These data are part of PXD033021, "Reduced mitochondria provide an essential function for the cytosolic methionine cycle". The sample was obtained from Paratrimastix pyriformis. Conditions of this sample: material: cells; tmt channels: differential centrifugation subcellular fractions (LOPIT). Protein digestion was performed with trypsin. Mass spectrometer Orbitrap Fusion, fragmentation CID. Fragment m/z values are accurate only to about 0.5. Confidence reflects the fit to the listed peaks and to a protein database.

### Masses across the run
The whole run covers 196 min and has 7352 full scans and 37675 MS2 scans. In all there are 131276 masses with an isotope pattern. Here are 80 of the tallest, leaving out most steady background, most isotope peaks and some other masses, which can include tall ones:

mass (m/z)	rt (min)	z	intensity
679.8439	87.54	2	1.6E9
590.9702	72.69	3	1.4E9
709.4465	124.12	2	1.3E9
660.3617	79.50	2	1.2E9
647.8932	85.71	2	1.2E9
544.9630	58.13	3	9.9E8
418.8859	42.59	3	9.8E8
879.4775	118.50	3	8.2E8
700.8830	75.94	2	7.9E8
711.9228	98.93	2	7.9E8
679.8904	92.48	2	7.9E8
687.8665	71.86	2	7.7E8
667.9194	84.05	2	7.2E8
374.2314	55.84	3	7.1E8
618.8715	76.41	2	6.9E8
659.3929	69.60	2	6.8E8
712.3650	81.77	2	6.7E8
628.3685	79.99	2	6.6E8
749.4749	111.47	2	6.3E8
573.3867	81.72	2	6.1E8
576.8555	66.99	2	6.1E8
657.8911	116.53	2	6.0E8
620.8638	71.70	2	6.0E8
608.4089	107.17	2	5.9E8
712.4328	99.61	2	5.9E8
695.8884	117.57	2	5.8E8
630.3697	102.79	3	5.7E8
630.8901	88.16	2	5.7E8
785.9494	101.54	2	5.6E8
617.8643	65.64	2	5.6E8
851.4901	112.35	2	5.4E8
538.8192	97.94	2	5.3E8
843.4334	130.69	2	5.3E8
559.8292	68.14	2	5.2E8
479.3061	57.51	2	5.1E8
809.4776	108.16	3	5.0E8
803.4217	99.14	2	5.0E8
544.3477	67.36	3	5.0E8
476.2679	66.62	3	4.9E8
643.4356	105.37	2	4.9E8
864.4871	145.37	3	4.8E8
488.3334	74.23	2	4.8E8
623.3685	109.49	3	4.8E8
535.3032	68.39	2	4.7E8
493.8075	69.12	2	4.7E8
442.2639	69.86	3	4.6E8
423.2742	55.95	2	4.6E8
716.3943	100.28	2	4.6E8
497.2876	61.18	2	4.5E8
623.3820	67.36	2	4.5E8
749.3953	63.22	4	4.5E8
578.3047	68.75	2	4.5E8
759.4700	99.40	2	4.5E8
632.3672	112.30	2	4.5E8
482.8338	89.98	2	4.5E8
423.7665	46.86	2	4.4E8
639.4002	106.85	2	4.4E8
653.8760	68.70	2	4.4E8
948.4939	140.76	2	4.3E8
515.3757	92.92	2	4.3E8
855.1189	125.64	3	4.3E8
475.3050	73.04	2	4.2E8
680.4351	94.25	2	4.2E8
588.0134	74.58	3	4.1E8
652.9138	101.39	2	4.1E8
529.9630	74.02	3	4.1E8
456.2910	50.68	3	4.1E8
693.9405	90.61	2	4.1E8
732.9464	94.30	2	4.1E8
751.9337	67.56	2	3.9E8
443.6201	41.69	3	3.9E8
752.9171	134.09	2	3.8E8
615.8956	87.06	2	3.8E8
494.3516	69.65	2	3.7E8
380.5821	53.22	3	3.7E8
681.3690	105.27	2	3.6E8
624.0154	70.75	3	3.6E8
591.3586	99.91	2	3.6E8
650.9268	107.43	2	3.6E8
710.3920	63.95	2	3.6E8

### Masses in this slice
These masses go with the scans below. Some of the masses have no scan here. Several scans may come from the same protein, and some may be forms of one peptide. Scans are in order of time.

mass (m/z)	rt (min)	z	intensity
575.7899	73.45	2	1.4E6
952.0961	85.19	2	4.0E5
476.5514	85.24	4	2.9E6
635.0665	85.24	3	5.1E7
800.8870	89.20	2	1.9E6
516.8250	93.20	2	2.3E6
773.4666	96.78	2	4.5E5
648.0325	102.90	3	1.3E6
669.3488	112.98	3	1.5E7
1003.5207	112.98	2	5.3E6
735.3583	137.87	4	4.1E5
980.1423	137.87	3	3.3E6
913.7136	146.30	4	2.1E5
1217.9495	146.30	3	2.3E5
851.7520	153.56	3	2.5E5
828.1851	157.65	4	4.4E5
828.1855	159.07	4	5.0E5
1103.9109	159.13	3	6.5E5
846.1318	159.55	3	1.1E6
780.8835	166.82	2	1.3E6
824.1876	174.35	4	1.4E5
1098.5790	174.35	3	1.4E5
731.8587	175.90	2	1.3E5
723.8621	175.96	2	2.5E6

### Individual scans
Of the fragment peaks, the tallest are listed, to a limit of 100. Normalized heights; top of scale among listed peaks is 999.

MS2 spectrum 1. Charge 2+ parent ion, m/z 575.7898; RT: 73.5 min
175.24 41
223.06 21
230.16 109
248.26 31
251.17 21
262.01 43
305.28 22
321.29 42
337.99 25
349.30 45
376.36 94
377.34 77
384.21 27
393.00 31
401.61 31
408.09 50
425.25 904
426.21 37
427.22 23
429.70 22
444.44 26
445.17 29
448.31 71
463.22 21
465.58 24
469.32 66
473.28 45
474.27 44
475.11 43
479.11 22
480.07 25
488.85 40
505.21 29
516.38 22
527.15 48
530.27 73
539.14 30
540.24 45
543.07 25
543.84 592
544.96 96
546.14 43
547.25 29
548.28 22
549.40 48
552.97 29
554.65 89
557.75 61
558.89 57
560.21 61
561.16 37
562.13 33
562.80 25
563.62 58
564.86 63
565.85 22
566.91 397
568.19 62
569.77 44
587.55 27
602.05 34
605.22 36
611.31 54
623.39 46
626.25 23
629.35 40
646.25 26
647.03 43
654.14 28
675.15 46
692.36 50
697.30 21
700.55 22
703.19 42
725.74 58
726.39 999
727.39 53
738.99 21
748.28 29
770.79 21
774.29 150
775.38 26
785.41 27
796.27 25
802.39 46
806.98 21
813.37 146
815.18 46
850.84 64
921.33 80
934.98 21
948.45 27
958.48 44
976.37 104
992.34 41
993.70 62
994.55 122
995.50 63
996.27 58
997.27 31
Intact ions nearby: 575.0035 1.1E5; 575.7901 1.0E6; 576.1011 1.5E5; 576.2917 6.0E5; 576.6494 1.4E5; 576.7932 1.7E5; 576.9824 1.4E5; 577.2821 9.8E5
Annotation:
- y1, 175.24
- a1, 349.30
- y3, 425.25
- y3 isotope, 426.21
- b2, 448.31
- y4, 540.24
- precursor-H2O^2, 566.91
- b3, 611.31
- b4, 726.39
- b4 isotope, 727.39
- y6, 774.29
- y6 isotope, 775.38
- b5, 813.37
- b6-H2O, 958.48
- b6, 976.37
Best hit: [TMT6plex]-FAYDSYR, 0.99
From: Pyruvate, phosphate dikinase (PPDK, A0SNX6)

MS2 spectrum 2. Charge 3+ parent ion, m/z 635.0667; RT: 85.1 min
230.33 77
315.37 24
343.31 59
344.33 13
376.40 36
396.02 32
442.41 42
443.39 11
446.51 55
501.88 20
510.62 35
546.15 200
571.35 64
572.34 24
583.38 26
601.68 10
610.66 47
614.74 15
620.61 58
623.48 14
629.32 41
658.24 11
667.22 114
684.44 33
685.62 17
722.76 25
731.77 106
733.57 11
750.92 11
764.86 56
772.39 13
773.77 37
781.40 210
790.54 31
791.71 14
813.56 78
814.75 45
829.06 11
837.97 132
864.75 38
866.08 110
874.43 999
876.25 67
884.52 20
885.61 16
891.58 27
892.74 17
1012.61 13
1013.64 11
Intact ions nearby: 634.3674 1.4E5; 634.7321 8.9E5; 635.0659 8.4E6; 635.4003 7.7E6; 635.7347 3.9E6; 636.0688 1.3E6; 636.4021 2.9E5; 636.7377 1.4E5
Annotation:
- a1, 315.37
- b1, 343.31
- y1, 376.40
- y3^2, 396.02
- b2, 442.41
- b2 isotope, 443.39
- y4^2, 446.51
- y5^2, 510.62
- y6^2, 546.15
- b3, 571.35
- b3 isotope, 572.34
- y7^2, 610.66
- precursor-H2O^3, 629.32
- y8^2, 667.22
- b4, 684.44
- b4 isotope, 685.62
- y9^2, 731.77
- y10^2, 781.40
- y3, 790.54
- y3 isotope, 791.71
- b5, 813.56
- b5 isotope, 814.75
- y4-NH3, 874.43
- y4, 891.58
- y4 isotope, 892.74
- b7, 1012.61
Best hit: [TMT6plex]-LVELEAQTGK[TMT6plex]K[TMT6plex], 0.99
From: Pyruvate, phosphate dikinase (PPDK, A0SNX6)

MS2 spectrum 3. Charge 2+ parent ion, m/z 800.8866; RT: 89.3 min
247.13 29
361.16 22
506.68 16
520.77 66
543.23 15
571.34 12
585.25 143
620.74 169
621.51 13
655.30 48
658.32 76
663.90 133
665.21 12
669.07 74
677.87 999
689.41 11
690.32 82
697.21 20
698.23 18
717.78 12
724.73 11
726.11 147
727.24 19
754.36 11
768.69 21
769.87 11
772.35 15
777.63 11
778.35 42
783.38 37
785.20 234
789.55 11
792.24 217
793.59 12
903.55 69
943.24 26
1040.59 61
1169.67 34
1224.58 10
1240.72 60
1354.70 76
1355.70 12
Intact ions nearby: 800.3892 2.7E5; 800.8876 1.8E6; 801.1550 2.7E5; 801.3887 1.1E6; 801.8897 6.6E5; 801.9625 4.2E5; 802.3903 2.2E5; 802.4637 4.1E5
Annotation:
- y2, 247.13
- y3, 361.16
- b8^2, 585.25
- b9^2, 620.74
- b4, 658.32
- b10^2, 677.87
- precursor-H2O^2, 792.24
- b6, 903.55
- b7, 1040.59
- b8, 1169.67
- b9, 1240.72
- b10, 1354.70
- b10 isotope, 1355.70
Best hit: [TMT6plex]-TLVDNMHEANPM, 0.99
From: a variant or close relative of Pyruvate, phosphate dikinase (PPDK, A0SNX6)

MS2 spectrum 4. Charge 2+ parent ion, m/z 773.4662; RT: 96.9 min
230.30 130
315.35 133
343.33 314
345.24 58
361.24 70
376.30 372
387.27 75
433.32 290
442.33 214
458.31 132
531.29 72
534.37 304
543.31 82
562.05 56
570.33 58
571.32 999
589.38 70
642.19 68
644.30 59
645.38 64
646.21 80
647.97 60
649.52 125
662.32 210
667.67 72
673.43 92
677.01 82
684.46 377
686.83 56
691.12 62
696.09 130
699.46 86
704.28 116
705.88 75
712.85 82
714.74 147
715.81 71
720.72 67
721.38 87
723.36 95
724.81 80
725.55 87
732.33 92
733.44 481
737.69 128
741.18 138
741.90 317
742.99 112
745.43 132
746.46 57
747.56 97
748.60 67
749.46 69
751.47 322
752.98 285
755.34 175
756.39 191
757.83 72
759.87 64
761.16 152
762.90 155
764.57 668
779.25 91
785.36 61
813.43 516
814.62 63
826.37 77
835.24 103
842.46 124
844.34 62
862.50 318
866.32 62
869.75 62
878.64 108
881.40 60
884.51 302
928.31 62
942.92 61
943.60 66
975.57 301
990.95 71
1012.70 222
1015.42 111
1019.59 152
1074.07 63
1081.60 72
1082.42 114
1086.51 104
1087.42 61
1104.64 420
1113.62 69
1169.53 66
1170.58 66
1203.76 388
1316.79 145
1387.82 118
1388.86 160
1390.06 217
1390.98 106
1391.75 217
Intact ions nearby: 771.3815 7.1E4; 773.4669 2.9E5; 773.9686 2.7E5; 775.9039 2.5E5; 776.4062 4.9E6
Against scan 2, this peptide measures about 357.26 Da lighter. Recurring here: scan 2's b1, b2, b3, b4, b5, b7 and y1. Shifted by that mass: that scan's y3 to 433.32 (y2 here), y4 to 534.37 (y3 here).
Annotation:
- a1, 315.35
- b1, 343.33
- y1, 376.30
- y2, 433.32
- b2, 442.33
- y3, 534.37
- a3, 543.31
- b3, 571.32
- y4-NH3, 645.38
- y4, 662.32
- b4, 684.46
- y5, 733.44
- precursor-H2O^2, 764.57
- b5, 813.43
- b5 isotope, 814.62
- y6, 862.50
- b6, 884.51
- y7, 975.57
- b7, 1012.70
- y8, 1104.64
- b8, 1113.62
- y9, 1203.76
Best hit: [TMT6plex]-LVELEAQTGK[TMT6plex], 0.99
From: Pyruvate, phosphate dikinase (PPDK, A0SNX6)

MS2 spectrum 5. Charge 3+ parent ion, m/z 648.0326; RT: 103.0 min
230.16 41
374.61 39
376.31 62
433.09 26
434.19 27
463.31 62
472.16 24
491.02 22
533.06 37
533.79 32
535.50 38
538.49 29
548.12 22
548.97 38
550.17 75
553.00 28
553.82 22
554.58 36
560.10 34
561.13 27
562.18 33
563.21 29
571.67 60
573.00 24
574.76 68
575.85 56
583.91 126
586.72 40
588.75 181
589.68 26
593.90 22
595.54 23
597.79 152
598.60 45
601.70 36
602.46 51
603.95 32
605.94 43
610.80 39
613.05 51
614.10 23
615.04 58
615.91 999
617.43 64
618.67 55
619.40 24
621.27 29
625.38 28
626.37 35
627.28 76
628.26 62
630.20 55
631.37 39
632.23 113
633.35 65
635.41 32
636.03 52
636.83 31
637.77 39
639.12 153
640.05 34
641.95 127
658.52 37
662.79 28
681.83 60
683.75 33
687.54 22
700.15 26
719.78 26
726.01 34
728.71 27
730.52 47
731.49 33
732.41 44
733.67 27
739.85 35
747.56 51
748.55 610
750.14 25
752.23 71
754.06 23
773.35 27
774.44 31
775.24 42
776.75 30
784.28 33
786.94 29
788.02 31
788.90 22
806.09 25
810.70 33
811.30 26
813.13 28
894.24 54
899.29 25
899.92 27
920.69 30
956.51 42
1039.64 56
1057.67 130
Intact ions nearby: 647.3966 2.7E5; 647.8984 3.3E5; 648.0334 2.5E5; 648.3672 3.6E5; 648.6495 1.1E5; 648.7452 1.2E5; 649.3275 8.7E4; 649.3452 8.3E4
Annotation:
- y1, 376.31
- y2, 463.31
- b8-H2O^2, 588.75
- b8^2, 597.79
- b3, 639.12
- b3 isotope, 640.05
- precursor-H2O^3, 641.95
- y5, 748.55
- b6, 956.51
- b7, 1057.67
Best hit: [TMT6plex]-YVFLFGTHPTSSK[TMT6plex], 0.99
From: Pyruvate, phosphate dikinase (PPDK, A0SNX6)

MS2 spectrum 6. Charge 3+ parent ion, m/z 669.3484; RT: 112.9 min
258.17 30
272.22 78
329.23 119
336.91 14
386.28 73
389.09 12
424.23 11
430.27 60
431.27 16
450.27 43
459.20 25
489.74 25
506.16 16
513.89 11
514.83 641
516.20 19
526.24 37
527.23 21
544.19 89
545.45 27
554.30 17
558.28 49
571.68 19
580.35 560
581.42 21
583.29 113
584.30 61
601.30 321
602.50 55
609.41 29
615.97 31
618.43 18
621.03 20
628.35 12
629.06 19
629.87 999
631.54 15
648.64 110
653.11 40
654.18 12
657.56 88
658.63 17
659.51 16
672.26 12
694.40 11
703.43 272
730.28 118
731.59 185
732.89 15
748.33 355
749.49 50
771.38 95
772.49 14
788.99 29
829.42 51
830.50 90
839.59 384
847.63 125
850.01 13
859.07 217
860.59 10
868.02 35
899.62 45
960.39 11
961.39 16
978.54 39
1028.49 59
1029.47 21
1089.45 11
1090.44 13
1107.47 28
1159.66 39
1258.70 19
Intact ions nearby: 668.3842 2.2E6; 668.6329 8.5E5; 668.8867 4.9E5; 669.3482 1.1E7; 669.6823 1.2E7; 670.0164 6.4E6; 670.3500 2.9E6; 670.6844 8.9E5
Annotation:
- y2, 272.22
- y3, 329.23
- y4, 430.27
- b3, 459.20
- y9^2, 489.74
- b8^2, 514.83
- y5-H2O, 526.24
- y5, 544.19
- y10-H2O^2, 545.45
- b4, 558.28
- b9^2, 580.35
- y6-H2O, 583.29
- y6, 601.30
- y6 isotope, 602.50
- y11-H2O^2, 609.41
- b10-H2O^2, 621.03
- b10^2, 629.87
- b11^2, 703.43
- y7-H2O, 730.28
- y7, 748.33
- y7 isotope, 749.49
- b6, 771.38
- b6 isotope, 772.49
- b13^2, 788.99
- y8-H2O, 829.42
- b14-H2O^2 or y8-NH3, 830.50
- b14^2, 839.59
- y8, 847.63
- b15-H2O^2, 859.07
- b15^2, 868.02
- b7, 899.62
- y9, 978.54
- b8, 1028.49
- b8 isotope, 1029.47
- y10, 1107.47
- b9, 1159.66
Best hit: [TMT6plex]-GTAVNVQEMVFGNTGPR, 0.99
From: a variant or close relative of Pyruvate, phosphate dikinase (PPDK, A0SNX6)

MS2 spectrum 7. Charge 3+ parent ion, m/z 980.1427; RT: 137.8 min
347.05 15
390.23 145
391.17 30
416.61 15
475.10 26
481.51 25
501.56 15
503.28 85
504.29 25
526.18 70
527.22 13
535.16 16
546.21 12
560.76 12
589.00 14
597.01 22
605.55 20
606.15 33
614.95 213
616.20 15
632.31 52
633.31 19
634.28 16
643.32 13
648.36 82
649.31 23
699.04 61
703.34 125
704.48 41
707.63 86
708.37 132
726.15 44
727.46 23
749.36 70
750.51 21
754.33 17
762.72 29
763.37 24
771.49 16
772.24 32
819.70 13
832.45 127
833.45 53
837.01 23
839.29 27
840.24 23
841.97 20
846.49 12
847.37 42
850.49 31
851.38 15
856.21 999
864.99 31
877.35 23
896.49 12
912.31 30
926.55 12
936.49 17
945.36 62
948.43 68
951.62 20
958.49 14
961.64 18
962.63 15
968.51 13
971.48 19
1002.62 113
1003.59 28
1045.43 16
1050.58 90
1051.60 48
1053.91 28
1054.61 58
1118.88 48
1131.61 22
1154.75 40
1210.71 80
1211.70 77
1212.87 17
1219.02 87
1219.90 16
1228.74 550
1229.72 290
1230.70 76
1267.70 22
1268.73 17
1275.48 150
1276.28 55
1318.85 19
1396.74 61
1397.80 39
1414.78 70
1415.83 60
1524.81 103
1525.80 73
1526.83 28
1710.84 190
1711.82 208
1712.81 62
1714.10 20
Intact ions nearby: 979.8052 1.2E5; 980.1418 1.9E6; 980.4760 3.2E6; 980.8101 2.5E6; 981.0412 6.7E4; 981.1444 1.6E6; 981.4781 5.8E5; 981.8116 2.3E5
Annotation:
- y3, 390.23
- y3 isotope, 391.17
- y4, 503.28
- y4 isotope, 504.29
- y11^2, 614.95
- y5, 632.31
- y5 isotope, 633.31
- b4, 648.36
- b4 isotope, 649.31
- y6, 703.34
- y6 isotope, 704.48
- y12^2, 707.63
- b5, 749.36
- b5 isotope, 750.51
- y13^2, 772.24
- y7, 832.45
- y7 isotope, 833.45
- b6, 850.49
- b6 isotope, 851.38
- b13^2, 856.21
- y15^2, 864.99
- y9, 1002.62
- y9 isotope, 1003.59
- b8, 1050.58
- b8 isotope, 1051.60
- y10, 1131.61
- b9, 1210.71
- b20^2, 1219.02
- y11, 1228.74
- y11 isotope, 1229.72
- b10, 1267.70
- b10 isotope, 1268.73
- b21^2, 1275.48
- b11, 1396.74
- b11 isotope, 1397.80
- y12, 1414.78
- y12 isotope, 1415.83
- b12, 1524.81
- b13, 1710.84
- b13 isotope, 1711.82
Best hit: [TMT6plex]-GFTITTEAC[Carbamidomethyl]GEQWPEGLEAEISQR, 0.99
From: Pyruvate, phosphate dikinase (PPDK, A0SNX6)

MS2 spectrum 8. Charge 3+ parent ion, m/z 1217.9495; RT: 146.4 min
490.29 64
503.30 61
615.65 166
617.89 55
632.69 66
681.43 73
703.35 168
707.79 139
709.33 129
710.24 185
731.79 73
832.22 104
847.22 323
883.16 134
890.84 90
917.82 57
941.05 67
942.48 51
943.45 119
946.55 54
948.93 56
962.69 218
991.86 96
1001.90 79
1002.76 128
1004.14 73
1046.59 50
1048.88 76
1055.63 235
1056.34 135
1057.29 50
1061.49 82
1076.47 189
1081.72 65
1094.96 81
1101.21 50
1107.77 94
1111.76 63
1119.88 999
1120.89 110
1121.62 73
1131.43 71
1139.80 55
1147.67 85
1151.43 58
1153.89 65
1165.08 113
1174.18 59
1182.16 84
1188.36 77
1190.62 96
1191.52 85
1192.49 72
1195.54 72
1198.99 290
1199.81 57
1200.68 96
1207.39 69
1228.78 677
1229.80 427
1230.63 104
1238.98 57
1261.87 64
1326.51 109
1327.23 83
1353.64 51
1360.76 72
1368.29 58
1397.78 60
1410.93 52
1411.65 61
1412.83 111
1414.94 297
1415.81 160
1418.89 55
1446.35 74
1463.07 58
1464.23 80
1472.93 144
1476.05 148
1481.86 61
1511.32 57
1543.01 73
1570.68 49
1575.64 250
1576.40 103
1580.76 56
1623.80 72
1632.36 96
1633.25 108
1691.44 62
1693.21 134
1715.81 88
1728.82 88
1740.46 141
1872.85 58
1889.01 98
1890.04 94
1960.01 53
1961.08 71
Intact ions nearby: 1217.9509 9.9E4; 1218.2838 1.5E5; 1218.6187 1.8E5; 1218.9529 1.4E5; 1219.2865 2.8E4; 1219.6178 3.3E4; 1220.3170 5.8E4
Relative to scan 7, the neutral mass is about 713.42 Da heavier. Recurring here: scan 7's y4, y6, y9, y11 and y12. Moved by the same mass, divided by the ion's charge: scan 7's b5 to 1463.07 (b12 here), b20^2 to 1575.64 (b27^2 here).
Annotation:
- y4, 503.30
- y6, 703.35
- b14^2, 847.22
- b16^2, 962.69
- y9, 1002.76
- b18^2, 1055.63
- b19^2, 1119.88
- b9, 1147.67
- y11, 1228.78
- y11 isotope, 1229.80
- y12-NH3, 1397.78
- b24^2, 1410.93
- y12, 1414.94
- y12 isotope, 1415.81
- b12, 1463.07
- y13, 1543.01
- y28^2, 1570.68
- b27^2, 1575.64
- b14, 1693.21
- y15, 1728.82
- y16, 1889.01
- y16 isotope, 1890.04
- y17, 1960.01
- y17 isotope, 1961.08
Best hit: [TMT6plex]-IGLPVPHGFTITTEAC[Carbamidomethyl]GEQWPEGLEAEISQR, 0.99
From: Pyruvate, phosphate dikinase (PPDK, A0SNX6)

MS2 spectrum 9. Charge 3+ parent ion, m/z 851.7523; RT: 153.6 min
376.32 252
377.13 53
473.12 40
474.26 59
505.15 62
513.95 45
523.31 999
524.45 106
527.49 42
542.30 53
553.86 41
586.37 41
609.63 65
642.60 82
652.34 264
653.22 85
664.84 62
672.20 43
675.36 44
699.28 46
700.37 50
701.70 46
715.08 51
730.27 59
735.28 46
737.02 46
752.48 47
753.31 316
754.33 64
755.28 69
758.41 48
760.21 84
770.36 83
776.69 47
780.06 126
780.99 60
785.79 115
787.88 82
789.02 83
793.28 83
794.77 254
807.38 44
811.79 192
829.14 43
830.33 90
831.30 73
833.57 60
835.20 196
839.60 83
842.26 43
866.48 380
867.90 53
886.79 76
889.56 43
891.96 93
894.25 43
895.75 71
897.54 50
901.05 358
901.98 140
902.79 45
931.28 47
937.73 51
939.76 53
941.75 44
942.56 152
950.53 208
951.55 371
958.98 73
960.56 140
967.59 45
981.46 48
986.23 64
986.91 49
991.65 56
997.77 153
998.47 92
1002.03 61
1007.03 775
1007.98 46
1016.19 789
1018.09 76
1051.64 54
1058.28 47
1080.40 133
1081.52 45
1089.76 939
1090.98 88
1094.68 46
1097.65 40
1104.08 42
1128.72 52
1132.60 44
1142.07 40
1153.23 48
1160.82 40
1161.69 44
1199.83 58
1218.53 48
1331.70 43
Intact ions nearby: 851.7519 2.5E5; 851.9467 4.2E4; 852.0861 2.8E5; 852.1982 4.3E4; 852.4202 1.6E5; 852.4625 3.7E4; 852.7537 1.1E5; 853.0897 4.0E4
Annotation:
- y1, 376.32
- y1 isotope, 377.13
- y2, 523.31
- y2 isotope, 524.45
- y3, 652.34
- y3 isotope, 653.22
- y4, 753.31
- y4 isotope, 754.33
- a6, 760.21
- b6-H2O, 770.36
- b13-H2O^2, 785.79
- b13^2, 794.77
- y5, 866.48
- b15-H2O^2, 891.96
- b15^2, 901.05
- b16-H2O^2, 942.56
- b16^2, 951.55
- b8, 960.56
- y15^2, 997.77
- b17-H2O^2, 1007.03
- b17^2, 1016.19
- b18-H2O^2, 1080.40
- b18^2, 1089.76
- y7, 1094.68
- b10, 1218.53
Best hit: HFDC[Carbamidomethyl]DLTAEELQEVITEFK[TMT6plex], 0.99
From: a variant or close relative of Pyruvate, phosphate dikinase (PPDK, A0SNX6)

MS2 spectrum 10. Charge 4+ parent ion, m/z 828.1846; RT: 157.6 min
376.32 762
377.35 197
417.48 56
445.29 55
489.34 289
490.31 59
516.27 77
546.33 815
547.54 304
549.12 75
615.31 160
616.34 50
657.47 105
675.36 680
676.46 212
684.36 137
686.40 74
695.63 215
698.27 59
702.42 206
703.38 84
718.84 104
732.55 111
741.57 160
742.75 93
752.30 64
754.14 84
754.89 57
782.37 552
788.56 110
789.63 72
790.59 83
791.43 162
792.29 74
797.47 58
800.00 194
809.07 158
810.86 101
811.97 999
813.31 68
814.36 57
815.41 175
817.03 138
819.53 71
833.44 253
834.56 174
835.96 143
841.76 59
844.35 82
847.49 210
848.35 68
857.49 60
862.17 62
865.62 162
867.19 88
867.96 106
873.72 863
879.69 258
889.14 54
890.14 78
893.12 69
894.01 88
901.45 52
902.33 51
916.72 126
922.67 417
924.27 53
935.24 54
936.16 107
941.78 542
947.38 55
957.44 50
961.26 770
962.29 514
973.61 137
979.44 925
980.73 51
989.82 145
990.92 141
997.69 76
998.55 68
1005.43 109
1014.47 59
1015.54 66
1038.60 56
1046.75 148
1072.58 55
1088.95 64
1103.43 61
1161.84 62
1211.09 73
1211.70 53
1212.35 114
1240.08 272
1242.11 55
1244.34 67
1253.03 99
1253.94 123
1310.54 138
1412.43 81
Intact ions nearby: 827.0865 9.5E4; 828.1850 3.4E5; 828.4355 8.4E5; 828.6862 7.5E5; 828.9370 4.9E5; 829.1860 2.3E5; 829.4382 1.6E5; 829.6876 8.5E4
Annotation:
- y1, 376.32
- y1 isotope, 377.35
- b3, 445.29
- y2, 489.34
- y2 isotope, 490.31
- b4, 516.27
- y3, 546.33
- b5, 615.31
- b5 isotope, 616.34
- y4, 675.36
- y4 isotope, 676.46
- b6-H2O, 684.36
- y11^2, 695.63
- b6, 702.42
- b6 isotope, 703.38
- y5, 788.56
- y5 isotope, 789.63
- y13^2, 809.07
- b7-H2O, 815.41
- b7, 833.44
- b7 isotope, 834.56
- b15^2, 847.49
- y14^2, 865.62
- b17^2, 961.26
- y7-NH3, 973.61
- b18^2, 989.82
- b22^2, 1211.09
Best hit: [TMT6plex]-SGAAVSMPGM[Oxidation]MDTVLNLGLNDTTIEGLK[TMT6plex], 0.50; or [TMT6plex]-SGAAVSMPGMM[Oxidation]DTVLNLGLNDTTIEGLK[TMT6plex], 0.50
From: Pyruvate, phosphate dikinase (PPDK, A0SNX6)

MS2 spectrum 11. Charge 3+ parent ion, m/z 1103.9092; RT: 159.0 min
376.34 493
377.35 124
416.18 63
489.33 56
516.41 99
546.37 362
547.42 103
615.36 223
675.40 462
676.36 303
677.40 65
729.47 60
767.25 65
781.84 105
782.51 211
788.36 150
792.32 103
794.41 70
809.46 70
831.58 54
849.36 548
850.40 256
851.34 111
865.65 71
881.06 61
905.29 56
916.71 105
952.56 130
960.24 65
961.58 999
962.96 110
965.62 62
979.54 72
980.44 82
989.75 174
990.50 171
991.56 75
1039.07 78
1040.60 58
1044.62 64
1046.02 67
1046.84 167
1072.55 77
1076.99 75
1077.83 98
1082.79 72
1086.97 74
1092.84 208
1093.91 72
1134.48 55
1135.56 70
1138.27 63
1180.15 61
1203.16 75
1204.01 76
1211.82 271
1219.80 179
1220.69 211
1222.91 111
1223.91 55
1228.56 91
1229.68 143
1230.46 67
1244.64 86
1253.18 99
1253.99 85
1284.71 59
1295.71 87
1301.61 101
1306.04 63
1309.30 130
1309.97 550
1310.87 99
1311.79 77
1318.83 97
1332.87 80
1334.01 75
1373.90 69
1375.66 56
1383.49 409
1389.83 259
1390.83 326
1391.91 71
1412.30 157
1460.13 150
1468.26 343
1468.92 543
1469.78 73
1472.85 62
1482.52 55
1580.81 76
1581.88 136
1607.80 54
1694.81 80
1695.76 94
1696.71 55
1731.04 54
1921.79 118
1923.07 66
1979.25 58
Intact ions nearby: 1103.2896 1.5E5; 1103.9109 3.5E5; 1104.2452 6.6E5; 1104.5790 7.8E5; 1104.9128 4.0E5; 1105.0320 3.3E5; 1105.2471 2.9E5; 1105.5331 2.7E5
Annotation:
- y1, 376.34
- y1 isotope, 377.35
- y2, 489.33
- b4, 516.41
- y3, 546.37
- y3 isotope, 547.42
- b5, 615.36
- y4, 675.40
- b14-H2O^2, 781.84
- y5, 788.36
- b7, 849.36
- b7 isotope, 850.40
- y14^2, 865.65
- y16^2, 965.62
- b18-H2O^2, 980.44
- b18^2, 989.75
- y7, 990.50
- y7 isotope, 991.56
- b19^2, 1046.02
- b10, 1134.48
- y9, 1219.80
- y22-H2O^2, 1295.71
- b24-H2O^2, 1309.30
- y10, 1332.87
- y10 isotope, 1334.01
- y11, 1389.83
- y26^2, 1468.92
- b14, 1580.81
Best hit: [TMT6plex]-SGAAVSM[Oxidation]PGMMDTVLNLGLNDTTIEGLK[TMT6plex], 0.90; or [TMT6plex]-SGAAVSMPGM[Oxidation]MDTVLNLGLNDTTIEGLK[TMT6plex], 0.05
From: Pyruvate, phosphate dikinase (PPDK, A0SNX6)

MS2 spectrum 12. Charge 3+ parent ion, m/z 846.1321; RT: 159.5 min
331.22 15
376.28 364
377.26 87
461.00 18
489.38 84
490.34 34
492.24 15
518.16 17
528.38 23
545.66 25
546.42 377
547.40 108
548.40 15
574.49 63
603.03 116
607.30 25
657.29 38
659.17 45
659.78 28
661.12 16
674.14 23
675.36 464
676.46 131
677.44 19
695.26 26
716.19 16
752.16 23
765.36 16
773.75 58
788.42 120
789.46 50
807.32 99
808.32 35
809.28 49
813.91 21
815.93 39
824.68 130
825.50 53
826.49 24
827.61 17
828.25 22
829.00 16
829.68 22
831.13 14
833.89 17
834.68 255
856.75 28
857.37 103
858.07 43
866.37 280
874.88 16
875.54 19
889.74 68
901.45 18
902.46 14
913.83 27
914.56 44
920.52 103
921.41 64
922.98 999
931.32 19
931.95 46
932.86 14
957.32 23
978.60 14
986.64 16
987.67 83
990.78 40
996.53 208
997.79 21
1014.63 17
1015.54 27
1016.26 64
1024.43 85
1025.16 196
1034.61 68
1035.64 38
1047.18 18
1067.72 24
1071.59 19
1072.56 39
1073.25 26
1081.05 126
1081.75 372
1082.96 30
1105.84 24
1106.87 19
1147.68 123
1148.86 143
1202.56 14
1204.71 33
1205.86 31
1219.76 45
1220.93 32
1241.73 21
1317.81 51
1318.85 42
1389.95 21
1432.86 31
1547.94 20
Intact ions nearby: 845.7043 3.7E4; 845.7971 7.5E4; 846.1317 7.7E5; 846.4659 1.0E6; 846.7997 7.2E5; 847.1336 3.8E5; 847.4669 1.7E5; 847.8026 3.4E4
Against scan 11, this peptide measures about 773.33 Da lighter. Recurring here: scan 11's y1, y2, y3, y4, y5, y7, y9 and y11. Shifted by that mass, divided by the ion's charge: that scan's b14 to 807.32 (b5 here), b18^2 to 603.03 (b9^2 here).
Annotation:
- y1, 376.28
- y1 isotope, 377.26
- y2, 489.38
- y2 isotope, 490.34
- y3-H2O, 528.38
- y3, 546.42
- y3 isotope, 547.40
- b9^2, 603.03
- b3, 607.30
- y4, 675.36
- y4 isotope, 676.46
- y12^2, 752.16
- y5, 788.42
- b5, 807.32
- b5 isotope, 808.32
- b13^2, 824.68
- b14-H2O^2 or b14-NH3^2, 866.37
- y6, 889.74
- b6, 920.52
- b6 isotope, 921.41
- y7, 990.78
- b17^2, 1024.43
- b7, 1034.61
- b7 isotope, 1035.64
- b18^2, 1081.05
- y8, 1105.84
- y8 isotope, 1106.87
- b8, 1147.68
- b9, 1204.71
- b9 isotope, 1205.86
- y9, 1219.76
- y9 isotope, 1220.93
- b10, 1317.81
- b10 isotope, 1318.85
- y11, 1389.95
Best hit: [TMT6plex]-MMDTVLNLGLNDTTIEGLK[TMT6plex], 0.99
From: Pyruvate, phosphate dikinase (PPDK, A0SNX6)

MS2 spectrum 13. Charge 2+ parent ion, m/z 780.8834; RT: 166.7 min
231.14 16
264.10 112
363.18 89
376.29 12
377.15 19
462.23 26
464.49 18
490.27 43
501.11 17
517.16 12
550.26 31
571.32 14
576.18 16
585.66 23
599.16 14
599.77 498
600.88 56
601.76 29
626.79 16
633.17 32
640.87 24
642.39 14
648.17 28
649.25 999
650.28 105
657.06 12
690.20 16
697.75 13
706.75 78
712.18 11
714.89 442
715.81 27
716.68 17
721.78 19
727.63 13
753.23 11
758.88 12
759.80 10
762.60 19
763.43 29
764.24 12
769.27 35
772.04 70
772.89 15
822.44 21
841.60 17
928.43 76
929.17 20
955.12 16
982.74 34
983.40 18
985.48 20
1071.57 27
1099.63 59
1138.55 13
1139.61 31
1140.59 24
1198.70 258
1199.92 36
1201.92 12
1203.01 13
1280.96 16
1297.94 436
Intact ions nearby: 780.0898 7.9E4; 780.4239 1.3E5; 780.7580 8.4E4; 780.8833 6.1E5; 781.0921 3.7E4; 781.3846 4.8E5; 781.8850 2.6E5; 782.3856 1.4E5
Annotation:
- y2, 264.10
- y3, 363.18
- y4, 462.23
- b2, 490.27
- y6, 633.17
- precursor-H2O^2, 772.04
- b5, 928.43
- b6, 985.48
- b7, 1099.63
- b8, 1198.70
- b9, 1297.94
Best hit: [TMT6plex]-FIC[Carbamidomethyl]MFGNVVMN, 0.99
From: Pyruvate, phosphate dikinase (PPDK, A0SNX6)

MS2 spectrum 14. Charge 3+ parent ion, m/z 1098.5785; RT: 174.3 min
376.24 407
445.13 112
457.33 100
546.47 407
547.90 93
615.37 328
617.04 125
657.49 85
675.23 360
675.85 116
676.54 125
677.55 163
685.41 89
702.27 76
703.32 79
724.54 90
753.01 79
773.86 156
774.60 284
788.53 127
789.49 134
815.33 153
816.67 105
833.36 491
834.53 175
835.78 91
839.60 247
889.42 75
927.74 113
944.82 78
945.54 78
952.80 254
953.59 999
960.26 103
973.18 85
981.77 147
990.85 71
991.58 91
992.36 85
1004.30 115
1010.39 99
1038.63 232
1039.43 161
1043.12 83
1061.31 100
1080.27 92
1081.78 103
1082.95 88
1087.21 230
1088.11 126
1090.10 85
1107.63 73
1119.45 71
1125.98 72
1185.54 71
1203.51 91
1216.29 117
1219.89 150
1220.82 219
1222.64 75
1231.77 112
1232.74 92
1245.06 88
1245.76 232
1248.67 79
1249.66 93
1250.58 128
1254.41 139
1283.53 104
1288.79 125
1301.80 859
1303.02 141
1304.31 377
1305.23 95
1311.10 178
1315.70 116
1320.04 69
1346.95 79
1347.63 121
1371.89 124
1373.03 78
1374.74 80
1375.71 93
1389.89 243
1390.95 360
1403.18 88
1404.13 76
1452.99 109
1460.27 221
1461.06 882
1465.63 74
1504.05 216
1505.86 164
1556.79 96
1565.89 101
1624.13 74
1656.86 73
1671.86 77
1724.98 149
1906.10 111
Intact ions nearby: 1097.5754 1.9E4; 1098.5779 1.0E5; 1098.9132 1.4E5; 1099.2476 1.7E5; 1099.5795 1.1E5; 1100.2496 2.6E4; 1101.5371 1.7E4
Compared with scan 11, the neutral mass is about 15.99 Da lighter. Recurring here: that scan's b5, y1, y3, y4, y5 and y9. Moved by the same mass, divided by the ion's charge: that scan's b7 to 833.36, b18^2 to 981.77, y26^2 to 1461.06.
Annotation:
- y1, 376.24
- y3, 546.47
- b5, 615.37
- y4-H2O, 657.49
- y4, 675.23
- b6, 702.27
- b14-H2O^2, 773.86
- y5, 788.53
- b7-H2O, 815.33
- b7, 833.36
- b7 isotope, 834.53
- b15^2, 839.60
- y6, 889.42
- b18^2, 981.77
- b22^2, 1203.51
- y9, 1219.89
- b11, 1249.66
- y10-NH3, 1315.70
- b25^2, 1374.74
- y11 or y24^2, 1389.89
- b26^2, 1403.18
- y26^2, 1461.06
- b13, 1465.63
Best hit: [TMT6plex]-SGAAVSMPGMMDTVLNLGLNDTTIEGLK[TMT6plex], 0.99
From: Pyruvate, phosphate dikinase (PPDK, A0SNX6)

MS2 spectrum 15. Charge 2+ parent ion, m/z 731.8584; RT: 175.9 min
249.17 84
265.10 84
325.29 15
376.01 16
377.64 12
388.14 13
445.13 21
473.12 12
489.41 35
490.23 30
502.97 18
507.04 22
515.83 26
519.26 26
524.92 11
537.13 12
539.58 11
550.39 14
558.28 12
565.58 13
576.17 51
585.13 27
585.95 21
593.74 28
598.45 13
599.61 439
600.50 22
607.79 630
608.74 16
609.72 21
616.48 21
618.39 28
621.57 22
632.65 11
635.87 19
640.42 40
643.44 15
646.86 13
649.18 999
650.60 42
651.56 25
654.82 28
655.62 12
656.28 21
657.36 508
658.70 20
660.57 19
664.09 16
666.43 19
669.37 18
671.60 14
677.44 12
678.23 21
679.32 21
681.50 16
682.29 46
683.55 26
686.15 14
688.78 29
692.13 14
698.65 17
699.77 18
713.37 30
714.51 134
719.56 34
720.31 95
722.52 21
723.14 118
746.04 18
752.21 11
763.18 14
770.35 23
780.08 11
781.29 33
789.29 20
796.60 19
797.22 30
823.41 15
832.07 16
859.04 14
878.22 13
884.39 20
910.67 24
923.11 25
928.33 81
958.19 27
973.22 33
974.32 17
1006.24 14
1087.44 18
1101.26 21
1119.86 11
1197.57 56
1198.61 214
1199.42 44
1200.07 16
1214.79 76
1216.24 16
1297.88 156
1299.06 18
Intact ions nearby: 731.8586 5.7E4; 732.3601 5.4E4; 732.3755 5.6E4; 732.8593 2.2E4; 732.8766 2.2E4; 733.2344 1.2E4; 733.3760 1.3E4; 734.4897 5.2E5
Annotation:
- y2, 265.10
- y6, 682.29
- precursor-H2O^2, 723.14
- b4, 781.29
- b5, 928.33
- y8, 973.22
- y8 isotope, 974.32
- b8, 1198.61
- b8 isotope, 1199.42
- b9, 1297.88
- b9 isotope, 1299.06
Best hit: [TMT6plex]-FIC[Carbamidomethyl]MFGNVVM[Oxidation], 0.45; or [TMT6plex]-FIC[Carbamidomethyl]M[Oxidation]FGNVVM, 0.20
From: Pyruvate, phosphate dikinase (PPDK, A0SNX6), if the peptide is right

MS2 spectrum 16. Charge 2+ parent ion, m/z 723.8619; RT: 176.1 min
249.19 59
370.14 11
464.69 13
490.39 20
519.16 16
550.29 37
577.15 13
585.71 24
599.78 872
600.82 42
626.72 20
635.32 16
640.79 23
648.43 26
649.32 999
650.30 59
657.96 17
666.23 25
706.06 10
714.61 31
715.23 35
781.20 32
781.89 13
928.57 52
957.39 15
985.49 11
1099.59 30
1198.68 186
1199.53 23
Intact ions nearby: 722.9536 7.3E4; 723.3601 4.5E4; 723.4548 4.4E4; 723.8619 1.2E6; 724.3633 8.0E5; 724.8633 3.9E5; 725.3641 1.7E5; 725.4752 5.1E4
Relative to scan 13, the neutral mass is about 114.04 Da lighter. Shared peaks include that scan's b2, b5, b6, b7 and b8. Shifted by that mass: that scan's y3 to 249.19 (y2 here).
Annotation:
- y2, 249.19
- b2, 490.39
- y6-H2O, 648.43
- y6-NH3, 649.32
- y6, 666.23
- b4, 781.20
- b5, 928.57
- b6, 985.49
- b7, 1099.59
- b8, 1198.68
- b8 isotope, 1199.53
Best hit: [TMT6plex]-FIC[Carbamidomethyl]MFGNVVM, 0.99
From: Pyruvate, phosphate dikinase (PPDK, A0SNX6)

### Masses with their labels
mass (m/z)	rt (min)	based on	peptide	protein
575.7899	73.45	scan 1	[TMT6plex]-FAYDSYR	PPDK
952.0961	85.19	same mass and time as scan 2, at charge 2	[TMT6plex]-LVELEAQTGK[TMT6plex]K[TMT6plex]	PPDK
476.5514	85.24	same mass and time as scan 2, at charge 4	[TMT6plex]-LVELEAQTGK[TMT6plex]K[TMT6plex]	PPDK
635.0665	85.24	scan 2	[TMT6plex]-LVELEAQTGK[TMT6plex]K[TMT6plex]	PPDK
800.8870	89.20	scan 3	[TMT6plex]-TLVDNMHEANPM	a variant or close relative of PPDK
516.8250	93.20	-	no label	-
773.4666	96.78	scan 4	[TMT6plex]-LVELEAQTGK[TMT6plex]	PPDK
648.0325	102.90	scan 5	[TMT6plex]-YVFLFGTHPTSSK[TMT6plex]	PPDK
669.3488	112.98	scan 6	[TMT6plex]-GTAVNVQEMVFGNTGPR	a variant or close relative of PPDK
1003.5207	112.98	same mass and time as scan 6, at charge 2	[TMT6plex]-GTAVNVQEMVFGNTGPR	a variant or close relative of PPDK
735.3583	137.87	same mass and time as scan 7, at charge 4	[TMT6plex]-GFTITTEAC[Carbamidomethyl]GEQWPEGLEAEISQR	PPDK
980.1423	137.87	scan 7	[TMT6plex]-GFTITTEAC[Carbamidomethyl]GEQWPEGLEAEISQR	PPDK
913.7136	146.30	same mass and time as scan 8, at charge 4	[TMT6plex]-IGLPVPHGFTITTEAC[Carbamidomethyl]GEQWPEGLEAEISQR	PPDK
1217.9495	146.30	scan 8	[TMT6plex]-IGLPVPHGFTITTEAC[Carbamidomethyl]GEQWPEGLEAEISQR	PPDK
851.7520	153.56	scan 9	HFDC[Carbamidomethyl]DLTAEELQEVITEFK[TMT6plex]	a variant or close relative of PPDK
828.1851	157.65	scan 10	[TMT6plex]-SGAAVSMPGM[Oxidation]MDTVLNLGLNDTTIEGLK[TMT6plex] (site uncertain)	PPDK
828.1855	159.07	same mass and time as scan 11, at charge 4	[TMT6plex]-SGAAVSM[Oxidation]PGMMDTVLNLGLNDTTIEGLK[TMT6plex] (site uncertain)	PPDK
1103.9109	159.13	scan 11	[TMT6plex]-SGAAVSM[Oxidation]PGMMDTVLNLGLNDTTIEGLK[TMT6plex] (site uncertain)	PPDK
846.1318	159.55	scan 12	[TMT6plex]-MMDTVLNLGLNDTTIEGLK[TMT6plex]	PPDK
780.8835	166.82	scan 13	[TMT6plex]-FIC[Carbamidomethyl]MFGNVVMN	PPDK
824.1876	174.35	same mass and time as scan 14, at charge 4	[TMT6plex]-SGAAVSMPGMMDTVLNLGLNDTTIEGLK[TMT6plex]	PPDK
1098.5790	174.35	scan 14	[TMT6plex]-SGAAVSMPGMMDTVLNLGLNDTTIEGLK[TMT6plex]	PPDK
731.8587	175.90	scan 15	[TMT6plex]-FIC[Carbamidomethyl]MFGNVVM[Oxidation] (only a guess)	PPDK, if the peptide is right
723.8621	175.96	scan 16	[TMT6plex]-FIC[Carbamidomethyl]MFGNVVM	PPDK

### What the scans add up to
- Scans 1, 2, 3, 4, 5, 6, 7, 8, 9, 10, 11, 12, 13, 14 and 16: 13 peptides of Pyruvate, phosphate dikinase (PPDK, A0SNX6) or of its close relatives. Scan 15 may belong here too.